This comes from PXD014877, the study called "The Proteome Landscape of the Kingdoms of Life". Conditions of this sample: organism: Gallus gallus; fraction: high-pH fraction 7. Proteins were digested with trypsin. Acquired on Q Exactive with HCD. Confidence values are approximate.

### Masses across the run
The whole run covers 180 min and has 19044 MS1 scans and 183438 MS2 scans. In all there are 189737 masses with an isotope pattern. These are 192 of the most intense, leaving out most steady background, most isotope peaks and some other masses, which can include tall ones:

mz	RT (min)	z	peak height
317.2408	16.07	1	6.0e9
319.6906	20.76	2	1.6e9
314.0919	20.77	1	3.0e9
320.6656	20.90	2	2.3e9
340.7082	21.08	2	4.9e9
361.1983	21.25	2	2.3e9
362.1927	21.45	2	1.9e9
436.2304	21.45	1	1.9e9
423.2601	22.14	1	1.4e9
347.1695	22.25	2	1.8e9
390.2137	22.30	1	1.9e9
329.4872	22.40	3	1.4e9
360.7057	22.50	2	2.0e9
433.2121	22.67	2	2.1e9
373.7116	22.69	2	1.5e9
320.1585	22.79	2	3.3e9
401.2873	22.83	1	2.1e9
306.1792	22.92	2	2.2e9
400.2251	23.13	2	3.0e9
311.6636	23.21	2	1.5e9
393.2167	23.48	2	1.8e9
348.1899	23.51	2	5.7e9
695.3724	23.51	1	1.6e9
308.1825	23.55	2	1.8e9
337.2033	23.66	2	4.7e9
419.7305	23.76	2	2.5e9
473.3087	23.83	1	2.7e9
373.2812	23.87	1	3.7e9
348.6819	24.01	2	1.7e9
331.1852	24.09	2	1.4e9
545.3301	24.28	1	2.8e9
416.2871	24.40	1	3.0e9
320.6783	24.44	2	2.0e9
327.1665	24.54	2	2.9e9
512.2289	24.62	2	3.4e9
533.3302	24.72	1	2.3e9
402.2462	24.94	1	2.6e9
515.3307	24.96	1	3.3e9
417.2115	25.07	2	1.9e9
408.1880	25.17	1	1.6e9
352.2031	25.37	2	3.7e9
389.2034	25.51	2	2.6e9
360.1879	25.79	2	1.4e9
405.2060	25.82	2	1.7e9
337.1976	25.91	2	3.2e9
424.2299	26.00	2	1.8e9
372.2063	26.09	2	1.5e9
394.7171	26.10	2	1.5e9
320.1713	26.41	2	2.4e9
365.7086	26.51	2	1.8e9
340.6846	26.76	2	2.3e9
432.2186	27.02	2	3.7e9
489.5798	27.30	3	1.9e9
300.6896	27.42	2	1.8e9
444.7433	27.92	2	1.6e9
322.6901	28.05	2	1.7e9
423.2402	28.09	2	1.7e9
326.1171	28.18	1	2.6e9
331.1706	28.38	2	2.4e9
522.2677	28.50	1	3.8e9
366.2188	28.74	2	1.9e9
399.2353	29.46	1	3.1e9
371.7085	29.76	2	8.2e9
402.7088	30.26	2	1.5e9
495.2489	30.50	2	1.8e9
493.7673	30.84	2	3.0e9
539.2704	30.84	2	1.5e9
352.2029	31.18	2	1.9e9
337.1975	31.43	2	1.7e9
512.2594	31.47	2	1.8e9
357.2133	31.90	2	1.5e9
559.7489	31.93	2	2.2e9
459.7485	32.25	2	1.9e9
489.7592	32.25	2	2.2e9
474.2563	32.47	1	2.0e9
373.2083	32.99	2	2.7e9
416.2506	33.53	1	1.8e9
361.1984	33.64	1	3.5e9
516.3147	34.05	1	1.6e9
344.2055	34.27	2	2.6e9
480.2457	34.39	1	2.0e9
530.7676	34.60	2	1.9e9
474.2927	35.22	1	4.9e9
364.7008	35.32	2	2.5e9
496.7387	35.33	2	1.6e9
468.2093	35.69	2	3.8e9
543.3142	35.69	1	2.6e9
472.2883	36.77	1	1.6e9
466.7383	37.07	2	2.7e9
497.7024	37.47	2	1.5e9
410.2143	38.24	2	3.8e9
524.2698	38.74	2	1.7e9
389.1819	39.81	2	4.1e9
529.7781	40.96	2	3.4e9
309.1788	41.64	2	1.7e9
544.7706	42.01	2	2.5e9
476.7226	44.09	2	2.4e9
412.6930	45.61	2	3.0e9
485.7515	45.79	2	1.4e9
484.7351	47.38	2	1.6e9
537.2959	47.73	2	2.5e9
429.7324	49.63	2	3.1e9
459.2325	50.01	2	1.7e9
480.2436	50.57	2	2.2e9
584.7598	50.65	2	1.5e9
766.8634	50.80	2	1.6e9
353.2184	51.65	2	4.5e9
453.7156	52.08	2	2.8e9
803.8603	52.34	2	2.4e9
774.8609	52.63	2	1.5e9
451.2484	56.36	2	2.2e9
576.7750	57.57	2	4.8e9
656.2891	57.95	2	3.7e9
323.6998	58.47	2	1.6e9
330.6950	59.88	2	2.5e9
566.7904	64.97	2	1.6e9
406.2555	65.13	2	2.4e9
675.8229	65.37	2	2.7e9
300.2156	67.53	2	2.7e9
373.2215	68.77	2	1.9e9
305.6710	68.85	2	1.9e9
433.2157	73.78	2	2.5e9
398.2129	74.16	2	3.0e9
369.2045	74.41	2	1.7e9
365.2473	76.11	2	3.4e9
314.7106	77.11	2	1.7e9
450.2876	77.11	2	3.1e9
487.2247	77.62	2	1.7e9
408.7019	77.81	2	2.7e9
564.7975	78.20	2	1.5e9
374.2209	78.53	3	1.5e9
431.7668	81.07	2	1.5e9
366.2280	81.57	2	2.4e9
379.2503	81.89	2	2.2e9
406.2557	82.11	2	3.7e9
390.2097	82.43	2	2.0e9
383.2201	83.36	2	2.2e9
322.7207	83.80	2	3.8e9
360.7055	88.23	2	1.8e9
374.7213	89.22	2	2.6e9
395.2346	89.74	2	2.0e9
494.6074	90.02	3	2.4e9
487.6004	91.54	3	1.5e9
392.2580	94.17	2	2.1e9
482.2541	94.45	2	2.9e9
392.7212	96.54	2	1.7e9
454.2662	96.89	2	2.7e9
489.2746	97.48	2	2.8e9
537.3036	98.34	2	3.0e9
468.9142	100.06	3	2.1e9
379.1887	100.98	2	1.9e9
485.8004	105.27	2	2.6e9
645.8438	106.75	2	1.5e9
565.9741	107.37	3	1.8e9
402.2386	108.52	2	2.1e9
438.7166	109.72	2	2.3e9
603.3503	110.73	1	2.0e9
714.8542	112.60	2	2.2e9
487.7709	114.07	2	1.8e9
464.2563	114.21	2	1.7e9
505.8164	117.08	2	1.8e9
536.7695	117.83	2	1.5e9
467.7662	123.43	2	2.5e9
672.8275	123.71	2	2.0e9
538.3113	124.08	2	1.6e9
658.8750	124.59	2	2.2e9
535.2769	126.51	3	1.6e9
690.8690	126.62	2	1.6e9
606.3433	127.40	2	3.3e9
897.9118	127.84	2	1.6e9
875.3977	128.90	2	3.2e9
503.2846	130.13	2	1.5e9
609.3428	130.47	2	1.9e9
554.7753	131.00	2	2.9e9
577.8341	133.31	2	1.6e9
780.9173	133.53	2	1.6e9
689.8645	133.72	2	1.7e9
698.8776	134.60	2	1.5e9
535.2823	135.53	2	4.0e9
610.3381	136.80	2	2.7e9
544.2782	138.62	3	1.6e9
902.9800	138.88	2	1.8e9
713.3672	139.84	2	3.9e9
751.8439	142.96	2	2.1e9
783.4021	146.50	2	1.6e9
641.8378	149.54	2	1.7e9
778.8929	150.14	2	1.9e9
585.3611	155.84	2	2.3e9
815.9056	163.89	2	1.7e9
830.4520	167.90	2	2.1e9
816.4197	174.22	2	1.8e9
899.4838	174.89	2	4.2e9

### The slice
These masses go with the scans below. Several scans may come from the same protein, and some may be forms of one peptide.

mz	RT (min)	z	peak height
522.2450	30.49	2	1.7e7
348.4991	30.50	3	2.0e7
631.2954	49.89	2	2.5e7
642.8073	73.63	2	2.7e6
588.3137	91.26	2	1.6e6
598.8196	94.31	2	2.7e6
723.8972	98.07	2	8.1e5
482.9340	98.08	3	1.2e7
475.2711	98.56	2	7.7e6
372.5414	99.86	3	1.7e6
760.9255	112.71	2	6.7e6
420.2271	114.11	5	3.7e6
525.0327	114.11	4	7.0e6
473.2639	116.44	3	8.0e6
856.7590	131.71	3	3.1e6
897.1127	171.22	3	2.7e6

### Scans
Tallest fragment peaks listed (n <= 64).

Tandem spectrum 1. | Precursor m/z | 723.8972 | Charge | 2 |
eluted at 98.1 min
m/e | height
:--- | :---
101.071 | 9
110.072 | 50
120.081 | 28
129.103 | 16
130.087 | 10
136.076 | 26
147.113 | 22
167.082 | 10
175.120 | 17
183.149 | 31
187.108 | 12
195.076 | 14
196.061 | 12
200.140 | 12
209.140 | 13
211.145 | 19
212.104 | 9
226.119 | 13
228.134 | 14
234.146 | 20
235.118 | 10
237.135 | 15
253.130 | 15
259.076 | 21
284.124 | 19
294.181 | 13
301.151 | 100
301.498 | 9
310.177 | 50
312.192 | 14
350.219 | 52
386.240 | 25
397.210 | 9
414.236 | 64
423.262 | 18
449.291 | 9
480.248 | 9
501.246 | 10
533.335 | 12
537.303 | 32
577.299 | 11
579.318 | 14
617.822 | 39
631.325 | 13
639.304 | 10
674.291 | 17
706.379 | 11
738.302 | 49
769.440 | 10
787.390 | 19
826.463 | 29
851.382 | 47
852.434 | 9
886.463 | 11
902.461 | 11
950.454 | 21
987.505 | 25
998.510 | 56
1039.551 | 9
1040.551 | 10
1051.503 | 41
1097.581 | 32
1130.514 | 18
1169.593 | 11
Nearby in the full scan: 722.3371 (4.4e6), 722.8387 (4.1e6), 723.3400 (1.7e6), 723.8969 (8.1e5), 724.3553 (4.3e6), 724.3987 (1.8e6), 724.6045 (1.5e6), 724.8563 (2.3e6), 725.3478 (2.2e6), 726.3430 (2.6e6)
Top candidate: VLHVGDGPAPMVVR [high]
Peak annotations: 175.120 [y1], 769.440 [y7], 826.463 [y8], 998.510 [y10], 1097.581 [y11], 617.822 [y12++], 350.219 [b3], 449.291 [b4], 226.119 [GPA internal], 110.072 [imm. H]

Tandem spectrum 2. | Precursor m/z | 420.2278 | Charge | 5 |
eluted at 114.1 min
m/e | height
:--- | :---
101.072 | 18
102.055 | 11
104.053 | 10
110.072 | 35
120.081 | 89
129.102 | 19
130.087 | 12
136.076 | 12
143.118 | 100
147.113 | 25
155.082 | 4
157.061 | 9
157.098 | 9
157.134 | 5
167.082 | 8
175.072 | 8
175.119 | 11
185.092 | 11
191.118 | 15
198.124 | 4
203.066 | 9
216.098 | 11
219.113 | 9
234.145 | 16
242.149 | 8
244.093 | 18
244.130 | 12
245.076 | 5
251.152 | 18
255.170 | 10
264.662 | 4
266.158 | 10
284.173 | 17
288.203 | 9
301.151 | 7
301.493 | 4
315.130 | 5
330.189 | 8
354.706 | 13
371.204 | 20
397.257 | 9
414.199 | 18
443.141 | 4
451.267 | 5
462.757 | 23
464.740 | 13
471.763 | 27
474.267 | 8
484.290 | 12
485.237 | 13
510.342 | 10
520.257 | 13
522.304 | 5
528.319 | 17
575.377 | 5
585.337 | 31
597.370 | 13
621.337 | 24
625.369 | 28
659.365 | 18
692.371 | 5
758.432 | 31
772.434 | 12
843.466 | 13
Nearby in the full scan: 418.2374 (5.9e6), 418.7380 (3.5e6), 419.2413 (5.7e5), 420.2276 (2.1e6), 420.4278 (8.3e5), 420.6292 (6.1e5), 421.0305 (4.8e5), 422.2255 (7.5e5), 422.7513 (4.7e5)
Top candidate: ASLHLHVPSVQSDELLHSK [very high]
Peak annotations: 147.113 [y1], 234.145 [y2], 371.204 [y3], 484.290 [y4], 597.370 [y5], 464.740 [y8++], 522.304 [b5], 659.365 [b6], 330.189 [b6++], 758.432 [b7], 471.763 [b9++], 129.102 [y1-H2O], 130.087 [y1-NH3], 354.706 [y6-H2O++], 520.257 [y9-NH3++], 462.757 [b9-H2O++], 451.267 [SLHL internal], 101.072 [imm. Q], 102.055 [imm. E], 110.072 [imm. H]

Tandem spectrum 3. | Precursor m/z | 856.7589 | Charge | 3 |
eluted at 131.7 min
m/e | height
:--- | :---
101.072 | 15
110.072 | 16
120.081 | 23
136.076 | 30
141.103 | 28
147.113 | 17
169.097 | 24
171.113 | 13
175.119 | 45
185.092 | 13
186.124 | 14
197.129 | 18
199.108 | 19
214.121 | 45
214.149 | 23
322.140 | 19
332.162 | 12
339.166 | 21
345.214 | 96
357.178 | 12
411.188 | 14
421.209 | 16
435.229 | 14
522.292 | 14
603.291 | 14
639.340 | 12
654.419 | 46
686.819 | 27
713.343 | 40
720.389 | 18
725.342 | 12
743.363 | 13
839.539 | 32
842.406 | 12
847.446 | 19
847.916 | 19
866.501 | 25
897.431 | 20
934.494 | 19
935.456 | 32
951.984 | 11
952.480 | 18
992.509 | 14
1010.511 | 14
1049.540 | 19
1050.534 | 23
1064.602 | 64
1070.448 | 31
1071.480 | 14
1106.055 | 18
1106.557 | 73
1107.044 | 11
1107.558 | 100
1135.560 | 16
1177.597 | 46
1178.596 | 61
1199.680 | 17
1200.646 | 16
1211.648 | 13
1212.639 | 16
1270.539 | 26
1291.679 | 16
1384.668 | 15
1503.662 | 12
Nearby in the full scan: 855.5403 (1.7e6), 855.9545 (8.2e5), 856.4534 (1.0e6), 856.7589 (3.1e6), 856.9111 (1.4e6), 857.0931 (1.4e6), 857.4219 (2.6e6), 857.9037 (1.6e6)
Top candidate: APSTPQSQHFYQMPTPDPLVPTK selected as M+1 [high]
Peak annotations: 147.113 [y1], 345.214 [y3], 654.419 [y6], 866.501 [y8], 1064.602 [y10], 1106.055 [y19++], 169.097 [b2], 357.178 [b4], 686.819 [b12++], 1503.662 [b13], 339.166 [b4-H2O], 141.103 [a2], 411.188 [PTPD internal], 522.292 [PDPLV internal], 725.342 [PQSQHF internal], 101.072 [imm. Q], 110.072 [imm. H], 120.081 [imm. F], 136.076 [imm. Y], 1106.557 [y19++ isotope]

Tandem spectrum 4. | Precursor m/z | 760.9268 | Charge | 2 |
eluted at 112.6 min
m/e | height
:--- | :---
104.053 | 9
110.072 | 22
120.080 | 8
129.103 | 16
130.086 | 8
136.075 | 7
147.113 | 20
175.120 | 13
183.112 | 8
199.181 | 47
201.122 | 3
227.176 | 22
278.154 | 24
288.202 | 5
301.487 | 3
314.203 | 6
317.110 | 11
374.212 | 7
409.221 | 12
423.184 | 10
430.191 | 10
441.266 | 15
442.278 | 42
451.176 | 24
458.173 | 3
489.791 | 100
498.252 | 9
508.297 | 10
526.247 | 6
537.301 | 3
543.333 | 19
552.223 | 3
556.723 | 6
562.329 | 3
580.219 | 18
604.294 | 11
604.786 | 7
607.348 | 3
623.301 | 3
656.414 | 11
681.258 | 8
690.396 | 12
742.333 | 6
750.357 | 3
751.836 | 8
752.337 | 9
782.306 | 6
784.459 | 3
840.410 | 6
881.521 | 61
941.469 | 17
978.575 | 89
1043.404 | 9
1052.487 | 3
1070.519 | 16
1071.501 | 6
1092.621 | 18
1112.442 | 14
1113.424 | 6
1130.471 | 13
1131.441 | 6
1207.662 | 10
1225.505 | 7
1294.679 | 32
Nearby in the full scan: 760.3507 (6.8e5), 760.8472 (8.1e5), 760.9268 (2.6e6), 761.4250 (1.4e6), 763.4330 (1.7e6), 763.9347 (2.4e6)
Top candidate: LISDNPPQLTPGIR [very high]
Peak annotations: 175.120 [y1], 288.202 [y2], 442.278 [y4], 543.333 [y5], 656.414 [y6], 784.459 [y7], 881.521 [y8], 441.266 [y8++], 978.575 [y9], 489.791 [y9++], 1092.621 [y10], 1207.662 [y11], 1294.679 [y12], 227.176 [b2], 314.203 [b3], 526.247 [b5-NH3], 623.301 [b6-NH3], 199.181 [a2], 183.112 [IS-H2O internal], 201.122 [IS internal], 317.110 [SDN internal], 430.191 [ISDN internal], 537.301 [PPQLT internal]

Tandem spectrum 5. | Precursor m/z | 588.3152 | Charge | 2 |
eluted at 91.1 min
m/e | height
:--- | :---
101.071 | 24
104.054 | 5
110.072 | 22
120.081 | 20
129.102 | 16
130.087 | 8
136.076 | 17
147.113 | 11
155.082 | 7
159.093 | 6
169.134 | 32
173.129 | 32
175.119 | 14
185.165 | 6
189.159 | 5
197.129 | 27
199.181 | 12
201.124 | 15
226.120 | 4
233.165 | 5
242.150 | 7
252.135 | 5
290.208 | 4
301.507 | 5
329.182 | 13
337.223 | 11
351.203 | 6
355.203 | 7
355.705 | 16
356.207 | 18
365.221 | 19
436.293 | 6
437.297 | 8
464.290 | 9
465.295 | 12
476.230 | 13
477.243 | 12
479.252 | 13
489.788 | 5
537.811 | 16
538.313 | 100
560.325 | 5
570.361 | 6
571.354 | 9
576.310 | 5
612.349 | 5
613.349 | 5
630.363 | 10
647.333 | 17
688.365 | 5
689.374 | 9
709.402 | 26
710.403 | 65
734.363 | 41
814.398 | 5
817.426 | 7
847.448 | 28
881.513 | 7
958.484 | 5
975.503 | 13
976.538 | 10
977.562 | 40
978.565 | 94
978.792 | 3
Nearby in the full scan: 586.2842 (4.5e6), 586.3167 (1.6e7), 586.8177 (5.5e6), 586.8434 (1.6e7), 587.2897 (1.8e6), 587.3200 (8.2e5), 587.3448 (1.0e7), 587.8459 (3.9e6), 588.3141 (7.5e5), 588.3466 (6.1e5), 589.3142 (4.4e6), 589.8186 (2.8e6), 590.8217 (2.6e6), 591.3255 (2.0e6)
Top candidate: SLQLSGC[Carbamidomethyl]AALR [very high]
Peak annotations: 175.119 [y1], 647.333 [y6], 734.363 [y7], 847.448 [y8], 975.503 [y9], 201.124 [b2], 329.182 [b3], 958.484 [y9-NH3], 479.252 [y9-H2O++], 173.129 [a2], 101.071 [imm. Q]

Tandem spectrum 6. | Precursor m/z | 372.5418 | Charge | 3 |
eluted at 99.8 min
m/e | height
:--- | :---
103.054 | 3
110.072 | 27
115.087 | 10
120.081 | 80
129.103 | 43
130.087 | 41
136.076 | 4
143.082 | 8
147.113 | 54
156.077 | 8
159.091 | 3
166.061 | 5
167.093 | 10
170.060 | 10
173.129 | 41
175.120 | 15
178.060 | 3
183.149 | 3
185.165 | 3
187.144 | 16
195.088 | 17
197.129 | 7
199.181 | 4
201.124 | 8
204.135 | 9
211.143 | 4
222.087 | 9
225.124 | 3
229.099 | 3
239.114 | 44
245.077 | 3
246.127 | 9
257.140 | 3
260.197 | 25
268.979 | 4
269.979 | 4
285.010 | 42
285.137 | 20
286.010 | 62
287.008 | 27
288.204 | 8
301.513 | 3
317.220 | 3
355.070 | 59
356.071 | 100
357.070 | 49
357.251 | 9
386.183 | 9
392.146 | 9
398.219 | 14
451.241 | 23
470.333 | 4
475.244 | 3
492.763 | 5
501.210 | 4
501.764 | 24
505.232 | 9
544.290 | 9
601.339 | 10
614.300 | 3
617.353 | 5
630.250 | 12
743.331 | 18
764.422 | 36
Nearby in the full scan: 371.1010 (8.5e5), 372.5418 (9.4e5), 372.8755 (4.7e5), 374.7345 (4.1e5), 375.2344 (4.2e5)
Top candidate: ITHFDELLK [very high]
Peak annotations: 147.113 [y1], 260.197 [y2], 187.144 [y3++], 617.353 [y5], 764.422 [y6], 451.241 [y7++], 501.764 [y8++], 614.300 [b5], 743.331 [b6], 129.103 [y1-H2O], 130.087 [y1-NH3], 492.763 [y8-H2O++], 197.129 [b2-H2O], 386.183 [THF internal], 392.146 [FDE internal], 501.210 [THFD internal], 505.232 [FDEL internal], 110.072 [imm. H], 120.081 [imm. F]

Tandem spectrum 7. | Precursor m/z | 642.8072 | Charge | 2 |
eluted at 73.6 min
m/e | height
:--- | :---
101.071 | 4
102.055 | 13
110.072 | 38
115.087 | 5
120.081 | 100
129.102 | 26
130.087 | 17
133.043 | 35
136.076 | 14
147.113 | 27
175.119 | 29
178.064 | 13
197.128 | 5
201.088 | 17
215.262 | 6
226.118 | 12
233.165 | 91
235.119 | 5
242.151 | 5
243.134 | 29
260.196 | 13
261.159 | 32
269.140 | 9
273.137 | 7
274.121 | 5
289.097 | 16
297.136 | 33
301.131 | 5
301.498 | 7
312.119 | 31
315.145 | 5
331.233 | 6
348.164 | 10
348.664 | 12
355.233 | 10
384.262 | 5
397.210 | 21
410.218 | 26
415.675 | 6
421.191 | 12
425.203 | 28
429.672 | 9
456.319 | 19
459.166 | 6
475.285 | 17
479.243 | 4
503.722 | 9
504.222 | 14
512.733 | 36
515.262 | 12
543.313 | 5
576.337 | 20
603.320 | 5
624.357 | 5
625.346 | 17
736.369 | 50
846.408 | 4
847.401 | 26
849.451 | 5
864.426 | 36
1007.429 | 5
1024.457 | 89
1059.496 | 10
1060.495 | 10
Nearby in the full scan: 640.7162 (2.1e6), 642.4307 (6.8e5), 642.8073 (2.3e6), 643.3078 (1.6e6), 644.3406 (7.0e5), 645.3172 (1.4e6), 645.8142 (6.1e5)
Top candidate: FLC[Carbamidomethyl]QC[Carbamidomethyl]TGSALK [very high]
Peak annotations: 147.113 [y1], 260.196 [y2], 331.233 [y3], 475.285 [y5], 576.337 [y6], 736.369 [y7], 864.426 [y8], 1024.457 [y9], 512.733 [y9++], 261.159 [b2], 421.191 [b3], 129.102 [y1-H2O], 130.087 [y1-NH3], 846.408 [y8-H2O], 847.401 [y8-NH3], 1007.429 [y9-NH3], 503.722 [y9-H2O++], 504.222 [y9-NH3++], 233.165 [a2], 274.121 [LC[Carbamidomethyl] internal], 289.097 [C[Carbamidomethyl]Q internal], 101.071 [imm. Q], 120.081 [imm. F], 133.043 [imm. C(cam)]

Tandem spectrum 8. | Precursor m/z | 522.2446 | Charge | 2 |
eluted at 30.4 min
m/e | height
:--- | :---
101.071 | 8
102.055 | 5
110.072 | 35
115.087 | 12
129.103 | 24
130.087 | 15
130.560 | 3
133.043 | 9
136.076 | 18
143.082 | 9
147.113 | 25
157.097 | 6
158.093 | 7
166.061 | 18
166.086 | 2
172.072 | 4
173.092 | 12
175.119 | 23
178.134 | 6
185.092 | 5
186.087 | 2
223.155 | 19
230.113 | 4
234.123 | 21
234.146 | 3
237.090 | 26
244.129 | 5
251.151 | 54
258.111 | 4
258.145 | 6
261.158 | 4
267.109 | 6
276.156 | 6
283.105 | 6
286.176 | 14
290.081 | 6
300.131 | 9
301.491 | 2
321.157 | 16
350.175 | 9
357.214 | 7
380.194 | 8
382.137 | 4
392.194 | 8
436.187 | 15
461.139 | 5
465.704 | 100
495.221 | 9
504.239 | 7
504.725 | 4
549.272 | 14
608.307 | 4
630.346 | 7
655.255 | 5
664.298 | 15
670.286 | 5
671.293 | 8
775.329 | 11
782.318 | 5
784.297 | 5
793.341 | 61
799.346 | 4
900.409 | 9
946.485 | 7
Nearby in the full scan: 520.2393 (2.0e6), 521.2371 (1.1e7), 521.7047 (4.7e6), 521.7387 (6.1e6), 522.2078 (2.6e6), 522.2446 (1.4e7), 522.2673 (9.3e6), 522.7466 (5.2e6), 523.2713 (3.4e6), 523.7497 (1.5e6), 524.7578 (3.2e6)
Top candidate: LHEDIC[Carbamidomethyl]EK [moderate] / LHEDLC[Carbamidomethyl]EK [very low]
The I/L forms fit the peaks equally well.
Peak annotations, assuming the first: 147.113 [y1], 276.156 [y2], 436.187 [y3], 549.272 [y4], 664.298 [y5], 793.341 [y6], 465.704 [y7++], 251.151 [b2], 380.194 [b3], 495.221 [b4], 608.307 [b5], 129.103 [y1-H2O], 130.087 [y1-NH3], 258.145 [y2-H2O], 775.329 [y6-H2O], 223.155 [a2], 267.109 [HE internal], 290.081 [C[Carbamidomethyl]E internal], 382.137 [HED internal], 102.055 [imm. E], 110.072 [imm. H], 133.043 [imm. C(cam)]

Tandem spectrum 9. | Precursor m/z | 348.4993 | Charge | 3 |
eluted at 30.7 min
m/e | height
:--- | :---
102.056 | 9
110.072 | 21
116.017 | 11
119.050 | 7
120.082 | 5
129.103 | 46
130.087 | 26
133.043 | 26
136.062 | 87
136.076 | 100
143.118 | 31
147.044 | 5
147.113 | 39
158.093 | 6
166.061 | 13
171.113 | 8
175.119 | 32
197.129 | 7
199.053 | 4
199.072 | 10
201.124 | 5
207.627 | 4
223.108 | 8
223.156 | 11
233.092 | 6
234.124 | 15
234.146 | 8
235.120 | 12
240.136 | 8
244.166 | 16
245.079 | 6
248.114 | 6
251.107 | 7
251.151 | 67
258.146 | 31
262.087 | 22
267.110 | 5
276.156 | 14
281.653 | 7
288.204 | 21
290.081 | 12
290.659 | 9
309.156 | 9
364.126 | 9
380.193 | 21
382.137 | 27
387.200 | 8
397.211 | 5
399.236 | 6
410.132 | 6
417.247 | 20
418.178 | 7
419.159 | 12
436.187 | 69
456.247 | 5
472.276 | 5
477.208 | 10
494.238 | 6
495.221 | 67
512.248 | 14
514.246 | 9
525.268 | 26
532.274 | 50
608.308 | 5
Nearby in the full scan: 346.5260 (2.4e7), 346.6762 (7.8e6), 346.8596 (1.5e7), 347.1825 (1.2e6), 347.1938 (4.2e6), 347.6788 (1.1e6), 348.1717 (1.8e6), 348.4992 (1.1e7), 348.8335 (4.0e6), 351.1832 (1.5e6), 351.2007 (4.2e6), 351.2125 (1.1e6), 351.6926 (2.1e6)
Top candidate: LHEDIC[Carbamidomethyl]EK [moderate] / LHEDLC[Carbamidomethyl]EK [very low]
The I/L forms fit the peaks equally well.
Peak annotations, assuming the first: 147.113 [y1], 276.156 [y2], 436.187 [y3], 251.151 [b2], 380.193 [b3], 495.221 [b4], 248.114 [b4++], 608.308 [b5], 129.103 [y1-H2O], 130.087 [y1-NH3], 258.146 [y2-H2O], 418.178 [y3-H2O], 419.159 [y3-NH3], 477.208 [b4-H2O], 223.156 [a2], 364.126 [HED-H2O internal], 382.137 [HED internal], 102.056 [imm. E], 110.072 [imm. H], 133.043 [imm. C(cam)]

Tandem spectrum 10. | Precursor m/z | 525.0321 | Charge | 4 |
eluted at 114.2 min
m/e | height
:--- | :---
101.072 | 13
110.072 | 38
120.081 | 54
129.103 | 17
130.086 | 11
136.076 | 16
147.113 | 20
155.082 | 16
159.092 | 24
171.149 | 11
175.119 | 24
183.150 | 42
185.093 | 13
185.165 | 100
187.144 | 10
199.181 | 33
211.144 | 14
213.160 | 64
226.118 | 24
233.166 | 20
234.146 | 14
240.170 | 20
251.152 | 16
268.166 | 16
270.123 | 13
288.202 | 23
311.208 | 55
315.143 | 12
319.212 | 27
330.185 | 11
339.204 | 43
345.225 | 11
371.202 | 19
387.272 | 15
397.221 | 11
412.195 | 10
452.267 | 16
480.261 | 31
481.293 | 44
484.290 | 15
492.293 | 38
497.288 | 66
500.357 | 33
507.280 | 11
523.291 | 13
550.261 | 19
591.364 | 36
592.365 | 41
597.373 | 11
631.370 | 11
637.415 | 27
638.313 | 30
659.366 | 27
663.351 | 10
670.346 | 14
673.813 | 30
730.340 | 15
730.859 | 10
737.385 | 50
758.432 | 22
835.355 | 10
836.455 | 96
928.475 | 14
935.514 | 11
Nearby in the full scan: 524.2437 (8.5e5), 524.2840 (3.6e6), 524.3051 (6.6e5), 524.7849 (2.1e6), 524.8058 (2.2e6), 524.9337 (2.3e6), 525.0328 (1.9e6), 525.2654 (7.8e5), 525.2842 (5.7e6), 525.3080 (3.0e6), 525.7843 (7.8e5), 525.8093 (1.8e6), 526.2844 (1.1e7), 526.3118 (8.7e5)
Same neutral mass as scan 2, at another charge and at about the same time. The peaks in common include scan 2's b6, b6++, b7, y1, y2, y3, y4 and y5.
Top candidate: ASLHLHVPSVQSDELLHSK [high]
Peak annotations: 147.113 [y1], 234.146 [y2], 371.202 [y3], 484.290 [y4], 597.373 [y5], 928.475 [y8], 670.346 [y12++], 480.261 [y13+++], 659.366 [b6], 330.185 [b6++], 758.432 [b7], 129.103 [y1-H2O], 130.086 [y1-NH3], 631.370 [a6], 101.072 [imm. Q], 110.072 [imm. H]

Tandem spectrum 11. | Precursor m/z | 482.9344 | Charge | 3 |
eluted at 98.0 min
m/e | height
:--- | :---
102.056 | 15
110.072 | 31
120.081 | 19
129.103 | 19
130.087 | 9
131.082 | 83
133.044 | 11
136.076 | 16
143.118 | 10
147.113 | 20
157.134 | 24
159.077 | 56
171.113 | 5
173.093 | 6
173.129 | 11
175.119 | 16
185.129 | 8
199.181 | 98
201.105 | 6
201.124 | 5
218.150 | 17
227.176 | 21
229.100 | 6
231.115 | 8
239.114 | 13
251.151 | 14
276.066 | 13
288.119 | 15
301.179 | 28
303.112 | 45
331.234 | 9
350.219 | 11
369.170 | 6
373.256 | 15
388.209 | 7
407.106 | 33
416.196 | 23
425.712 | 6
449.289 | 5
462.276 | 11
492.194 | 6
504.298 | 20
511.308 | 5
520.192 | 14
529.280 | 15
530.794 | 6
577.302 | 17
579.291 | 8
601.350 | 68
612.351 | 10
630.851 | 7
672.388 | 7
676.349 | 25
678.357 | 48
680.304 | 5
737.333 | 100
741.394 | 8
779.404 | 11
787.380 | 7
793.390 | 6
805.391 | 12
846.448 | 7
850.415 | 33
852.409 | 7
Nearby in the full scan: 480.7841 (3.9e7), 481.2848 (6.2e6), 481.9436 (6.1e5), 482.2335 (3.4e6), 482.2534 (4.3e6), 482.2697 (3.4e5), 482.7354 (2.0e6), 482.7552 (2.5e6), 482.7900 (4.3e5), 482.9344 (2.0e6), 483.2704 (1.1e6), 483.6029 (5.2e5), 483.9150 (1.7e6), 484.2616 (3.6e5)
The same neutral mass as scan 1, in a different charge state and at about the same time. Recurring here: scan 1's b3, b4 and y1.
Top candidate: VLHVGDGPAPMVVR [very high]
Peak annotations: 175.119 [y1], 373.256 [y3], 504.298 [y4], 601.350 [y5], 301.179 [y5++], 672.388 [y6], 350.219 [b3], 449.289 [b4], 678.357 [b7], 388.209 [b8++], 846.448 [b9], 110.072 [imm. H]

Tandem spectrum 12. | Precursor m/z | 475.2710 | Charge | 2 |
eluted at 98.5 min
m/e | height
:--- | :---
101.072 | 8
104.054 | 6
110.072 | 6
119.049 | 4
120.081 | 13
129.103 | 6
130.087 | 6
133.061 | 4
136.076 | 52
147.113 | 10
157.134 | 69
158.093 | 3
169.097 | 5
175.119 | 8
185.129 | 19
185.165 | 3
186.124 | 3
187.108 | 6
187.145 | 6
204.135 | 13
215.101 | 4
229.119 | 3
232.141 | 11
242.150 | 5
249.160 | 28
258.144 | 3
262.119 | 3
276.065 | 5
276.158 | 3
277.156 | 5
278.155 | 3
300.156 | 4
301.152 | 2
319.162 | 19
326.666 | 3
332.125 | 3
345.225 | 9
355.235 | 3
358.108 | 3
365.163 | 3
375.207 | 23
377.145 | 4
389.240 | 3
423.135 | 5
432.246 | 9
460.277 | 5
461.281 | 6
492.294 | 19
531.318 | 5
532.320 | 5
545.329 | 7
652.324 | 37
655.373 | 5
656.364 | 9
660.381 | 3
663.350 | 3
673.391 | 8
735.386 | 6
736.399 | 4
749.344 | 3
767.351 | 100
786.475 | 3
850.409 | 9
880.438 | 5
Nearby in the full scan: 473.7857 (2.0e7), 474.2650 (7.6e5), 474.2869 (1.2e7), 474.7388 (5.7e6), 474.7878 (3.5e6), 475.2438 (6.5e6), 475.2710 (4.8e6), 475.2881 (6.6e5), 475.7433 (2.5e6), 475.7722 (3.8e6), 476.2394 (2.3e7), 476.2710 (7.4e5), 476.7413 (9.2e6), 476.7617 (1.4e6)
Top candidate: YLQLLDGK [very high]
Peak annotations: 147.113 [y1], 204.135 [y2], 319.162 [y3], 432.246 [y4], 545.329 [y5], 673.391 [y6], 786.475 [y7], 277.156 [b2], 129.103 [y1-H2O], 130.087 [y1-NH3], 186.124 [y2-H2O], 187.108 [y2-NH3], 301.152 [y3-H2O], 655.373 [y6-H2O], 656.364 [y6-NH3], 249.160 [a2], 355.235 [LQL internal], 101.072 [imm. Q], 136.076 [imm. Y]

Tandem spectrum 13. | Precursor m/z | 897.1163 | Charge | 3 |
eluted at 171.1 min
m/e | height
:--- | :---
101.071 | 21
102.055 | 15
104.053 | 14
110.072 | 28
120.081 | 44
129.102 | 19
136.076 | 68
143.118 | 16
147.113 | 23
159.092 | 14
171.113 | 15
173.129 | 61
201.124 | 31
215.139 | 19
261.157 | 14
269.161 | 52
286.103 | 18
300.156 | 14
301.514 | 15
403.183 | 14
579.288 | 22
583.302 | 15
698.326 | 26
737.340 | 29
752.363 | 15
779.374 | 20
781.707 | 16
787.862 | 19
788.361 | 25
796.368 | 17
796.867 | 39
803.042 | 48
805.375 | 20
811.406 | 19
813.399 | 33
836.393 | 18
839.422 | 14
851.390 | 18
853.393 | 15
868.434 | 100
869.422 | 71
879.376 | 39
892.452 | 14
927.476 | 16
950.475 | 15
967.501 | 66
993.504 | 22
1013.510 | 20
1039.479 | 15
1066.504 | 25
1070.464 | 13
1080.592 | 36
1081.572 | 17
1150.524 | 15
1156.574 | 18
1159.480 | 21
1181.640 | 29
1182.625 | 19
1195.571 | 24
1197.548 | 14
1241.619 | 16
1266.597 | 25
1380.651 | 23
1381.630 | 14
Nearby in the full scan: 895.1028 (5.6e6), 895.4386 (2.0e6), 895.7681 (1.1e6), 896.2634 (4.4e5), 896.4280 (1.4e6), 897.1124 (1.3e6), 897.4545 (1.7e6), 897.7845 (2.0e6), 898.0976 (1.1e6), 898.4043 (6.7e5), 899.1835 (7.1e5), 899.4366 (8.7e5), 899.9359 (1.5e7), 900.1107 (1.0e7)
Top candidate: SITEEIGHAQEANQTLVGIDWQHL [very high]
Peak annotations: 269.161 [y2], 583.302 [y4], 698.326 [y5], 811.406 [y6], 868.434 [y7], 967.501 [y8], 1080.592 [y9], 1181.640 [y10], 201.124 [b2], 1066.504 [b10], 1195.571 [b11], 1266.597 [b12], 1380.651 [b13], 805.375 [b15++], 851.390 [y7-NH3], 950.475 [y8-NH3], 796.368 [b15-H2O++], 796.867 [b15-NH3++], 853.393 [b16-NH3++], 173.129 [a2], 143.118 [IG-CO internal], 171.113 [IG internal], 215.139 [IT internal], 300.156 [EIG internal], 101.071 [imm. Q], 102.055 [imm. E], 110.072 [imm. H], 159.092 [imm. W]

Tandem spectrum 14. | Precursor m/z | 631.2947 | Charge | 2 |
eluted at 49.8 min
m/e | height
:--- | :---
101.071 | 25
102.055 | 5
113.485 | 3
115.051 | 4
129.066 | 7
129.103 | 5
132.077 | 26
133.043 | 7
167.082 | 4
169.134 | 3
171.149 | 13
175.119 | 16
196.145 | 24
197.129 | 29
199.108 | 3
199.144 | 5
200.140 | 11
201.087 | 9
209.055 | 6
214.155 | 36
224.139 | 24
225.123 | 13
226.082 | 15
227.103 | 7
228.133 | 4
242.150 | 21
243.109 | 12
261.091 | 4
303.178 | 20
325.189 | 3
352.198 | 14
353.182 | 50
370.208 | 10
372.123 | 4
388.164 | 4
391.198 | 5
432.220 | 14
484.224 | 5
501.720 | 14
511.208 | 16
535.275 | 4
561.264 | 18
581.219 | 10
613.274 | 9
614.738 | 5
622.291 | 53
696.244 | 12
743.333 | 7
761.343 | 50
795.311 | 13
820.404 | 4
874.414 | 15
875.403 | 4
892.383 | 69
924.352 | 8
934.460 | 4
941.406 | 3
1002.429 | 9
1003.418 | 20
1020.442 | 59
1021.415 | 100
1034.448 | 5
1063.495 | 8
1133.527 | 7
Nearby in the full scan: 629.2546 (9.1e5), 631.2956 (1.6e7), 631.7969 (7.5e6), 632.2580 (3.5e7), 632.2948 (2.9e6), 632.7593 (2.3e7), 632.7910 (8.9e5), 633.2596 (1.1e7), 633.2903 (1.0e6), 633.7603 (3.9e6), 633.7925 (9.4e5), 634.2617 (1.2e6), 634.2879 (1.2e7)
Top candidate: QLQMEAEEQR [very high]
Peak annotations: 175.119 [y1], 303.178 [y2], 432.220 [y3], 561.264 [y4], 761.343 [y6], 892.383 [y7], 1020.442 [y8], 1133.527 [y9], 242.150 [b2], 370.208 [b3], 743.333 [y6-H2O], 1002.429 [y8-H2O], 1003.418 [y8-NH3], 501.720 [y8-H2O++], 224.139 [b2-H2O], 225.123 [b2-NH3], 352.198 [b3-H2O], 353.182 [b3-NH3], 484.224 [b4-NH3], 941.406 [b8-H2O], 101.071 [a1], 214.155 [a2], 622.291 [precursor-H2O++], 201.087 [EA internal], 261.091 [ME internal], 102.055 [imm. E]
Probable co-eluting peptide: NQPEVDMC[Carbamidomethyl]DR [z=2] - 243.109 [b2], 581.219 [y4], 696.244 [y5], 795.311 [y6], 924.352 [y7], 1021.415 [y8]

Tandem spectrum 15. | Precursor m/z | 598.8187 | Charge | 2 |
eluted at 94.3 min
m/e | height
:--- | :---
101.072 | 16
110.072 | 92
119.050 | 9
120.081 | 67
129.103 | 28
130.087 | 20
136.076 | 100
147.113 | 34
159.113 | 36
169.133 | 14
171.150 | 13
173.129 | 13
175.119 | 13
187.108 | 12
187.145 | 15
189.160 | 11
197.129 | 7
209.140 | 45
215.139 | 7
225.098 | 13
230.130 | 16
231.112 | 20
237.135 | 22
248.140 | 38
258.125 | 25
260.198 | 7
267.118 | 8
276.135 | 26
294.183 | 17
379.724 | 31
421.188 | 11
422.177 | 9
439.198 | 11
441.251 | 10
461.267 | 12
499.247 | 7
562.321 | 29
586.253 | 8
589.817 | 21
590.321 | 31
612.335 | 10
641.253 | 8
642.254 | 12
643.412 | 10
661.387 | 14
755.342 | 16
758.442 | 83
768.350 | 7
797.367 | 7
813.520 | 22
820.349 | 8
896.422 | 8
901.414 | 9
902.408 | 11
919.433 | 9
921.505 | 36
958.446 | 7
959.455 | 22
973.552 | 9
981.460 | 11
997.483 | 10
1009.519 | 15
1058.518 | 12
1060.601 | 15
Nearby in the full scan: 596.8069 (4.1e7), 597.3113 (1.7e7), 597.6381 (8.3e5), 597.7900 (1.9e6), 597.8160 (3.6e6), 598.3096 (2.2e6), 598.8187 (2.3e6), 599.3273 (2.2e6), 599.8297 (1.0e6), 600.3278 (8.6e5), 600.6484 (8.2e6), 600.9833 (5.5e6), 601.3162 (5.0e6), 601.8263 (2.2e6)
Top candidate: QFYPVTSNLK [very high]
Peak annotations: 147.113 [y1], 260.198 [y2], 461.267 [y4], 562.321 [y5], 661.387 [y6], 758.442 [y7], 379.724 [y7++], 921.505 [y8], 276.135 [b2], 439.198 [b3], 129.103 [y1-H2O], 130.087 [y1-NH3], 258.125 [b2-H2O], 421.188 [b3-H2O], 919.433 [b8-H2O], 101.072 [a1], 248.140 [a2], 589.817 [precursor-H2O++], 169.133 [PV-CO internal], 197.129 [PV internal], 612.335 [PVTSNL internal], 120.081 [imm. F], 136.076 [imm. Y]

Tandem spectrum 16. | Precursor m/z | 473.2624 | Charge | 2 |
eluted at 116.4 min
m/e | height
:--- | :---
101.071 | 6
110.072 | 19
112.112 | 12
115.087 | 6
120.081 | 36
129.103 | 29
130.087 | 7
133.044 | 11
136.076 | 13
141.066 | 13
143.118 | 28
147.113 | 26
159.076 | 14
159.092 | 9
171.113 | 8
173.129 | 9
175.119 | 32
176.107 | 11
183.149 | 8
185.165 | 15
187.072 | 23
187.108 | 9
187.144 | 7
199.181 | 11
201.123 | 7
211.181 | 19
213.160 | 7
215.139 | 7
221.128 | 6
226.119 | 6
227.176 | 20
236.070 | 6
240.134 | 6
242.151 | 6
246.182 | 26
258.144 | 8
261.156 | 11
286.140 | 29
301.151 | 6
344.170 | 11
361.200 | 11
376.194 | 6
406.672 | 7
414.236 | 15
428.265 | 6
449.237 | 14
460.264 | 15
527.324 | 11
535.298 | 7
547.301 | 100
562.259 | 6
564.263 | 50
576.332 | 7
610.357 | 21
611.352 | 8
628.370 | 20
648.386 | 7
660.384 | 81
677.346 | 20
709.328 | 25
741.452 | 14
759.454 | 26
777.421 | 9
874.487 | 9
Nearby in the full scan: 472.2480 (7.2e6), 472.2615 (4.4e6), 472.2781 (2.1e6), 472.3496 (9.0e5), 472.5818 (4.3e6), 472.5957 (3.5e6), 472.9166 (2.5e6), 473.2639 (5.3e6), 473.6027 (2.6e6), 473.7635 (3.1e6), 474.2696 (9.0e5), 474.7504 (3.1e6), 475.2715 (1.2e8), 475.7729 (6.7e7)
Top candidate: ADVLSVWR [very high]
Peak annotations: 175.119 [y1], 361.200 [y2], 460.264 [y3], 547.301 [y4], 660.384 [y5], 759.454 [y6], 874.487 [y7], 187.072 [b2], 286.140 [b3], 344.170 [y2-NH3], 159.076 [a2], 258.144 [a3], 159.092 [imm. W]

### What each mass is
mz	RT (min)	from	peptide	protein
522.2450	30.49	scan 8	LHEDIC[Carbamidomethyl]EK (I or L uncertain)	LRRC47
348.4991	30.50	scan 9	LHEDIC[Carbamidomethyl]EK (I or L uncertain)	LRRC47
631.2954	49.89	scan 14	QLQMEAEEQR	LRRC47
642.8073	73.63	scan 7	FLC[Carbamidomethyl]QC[Carbamidomethyl]TGSALK	UBR2
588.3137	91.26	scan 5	SLQLSGC[Carbamidomethyl]AALR	LRRC47
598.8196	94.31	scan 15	QFYPVTSNLK	MED13
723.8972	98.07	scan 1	VLHVGDGPAPMVVR	LRRC47
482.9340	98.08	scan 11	VLHVGDGPAPMVVR	LRRC47
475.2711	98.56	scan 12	YLQLLDGK	LRRC47
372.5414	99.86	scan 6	ITHFDELLK	PSPH
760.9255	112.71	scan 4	LISDNPPQLTPGIR	PSPH
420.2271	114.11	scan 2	ASLHLHVPSVQSDELLHSK	MED13
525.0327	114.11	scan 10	ASLHLHVPSVQSDELLHSK	MED13
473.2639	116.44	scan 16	ADVLSVWR	MED13
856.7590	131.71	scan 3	APSTPQSQHFYQMPTPDPLVPTK selected as M+1	MED13
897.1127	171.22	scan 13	SITEEIGHAQEANQTLVGIDWQHL	UBR2

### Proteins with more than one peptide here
- Scans 1, 5, 8, 9, 11, 12 and 14: 5 peptides of Leucine rich repeat containing 47 (LRRC47, A0A8V0ZJ00). These scans cover residues 49-59, 308-321, 359-366, 412-421 and 435-442 of its 575 residues.
- Scans 2, 3, 10, 15 and 16: 4 peptides of Mediator of RNA polymerase II transcription subunit 13 (MED13, A0A8V1AC60). These scans cover residues 63-70, 255-264, 573-595 and 2124-2142 of its 2200 residues.
- Scans 4 and 6: 2 peptides of Phosphoserine phosphatase (PSPH, A0A8V1ALE8). These scans cover residues 100-113 and 234-242 of its 247 residues.
- Scans 7 and 13: 2 peptides of E3 ubiquitin-protein ligase (UBR2, A0A8V0Z730). These scans cover residues 1515-1525 and 1761-1784 of its 1784 residues.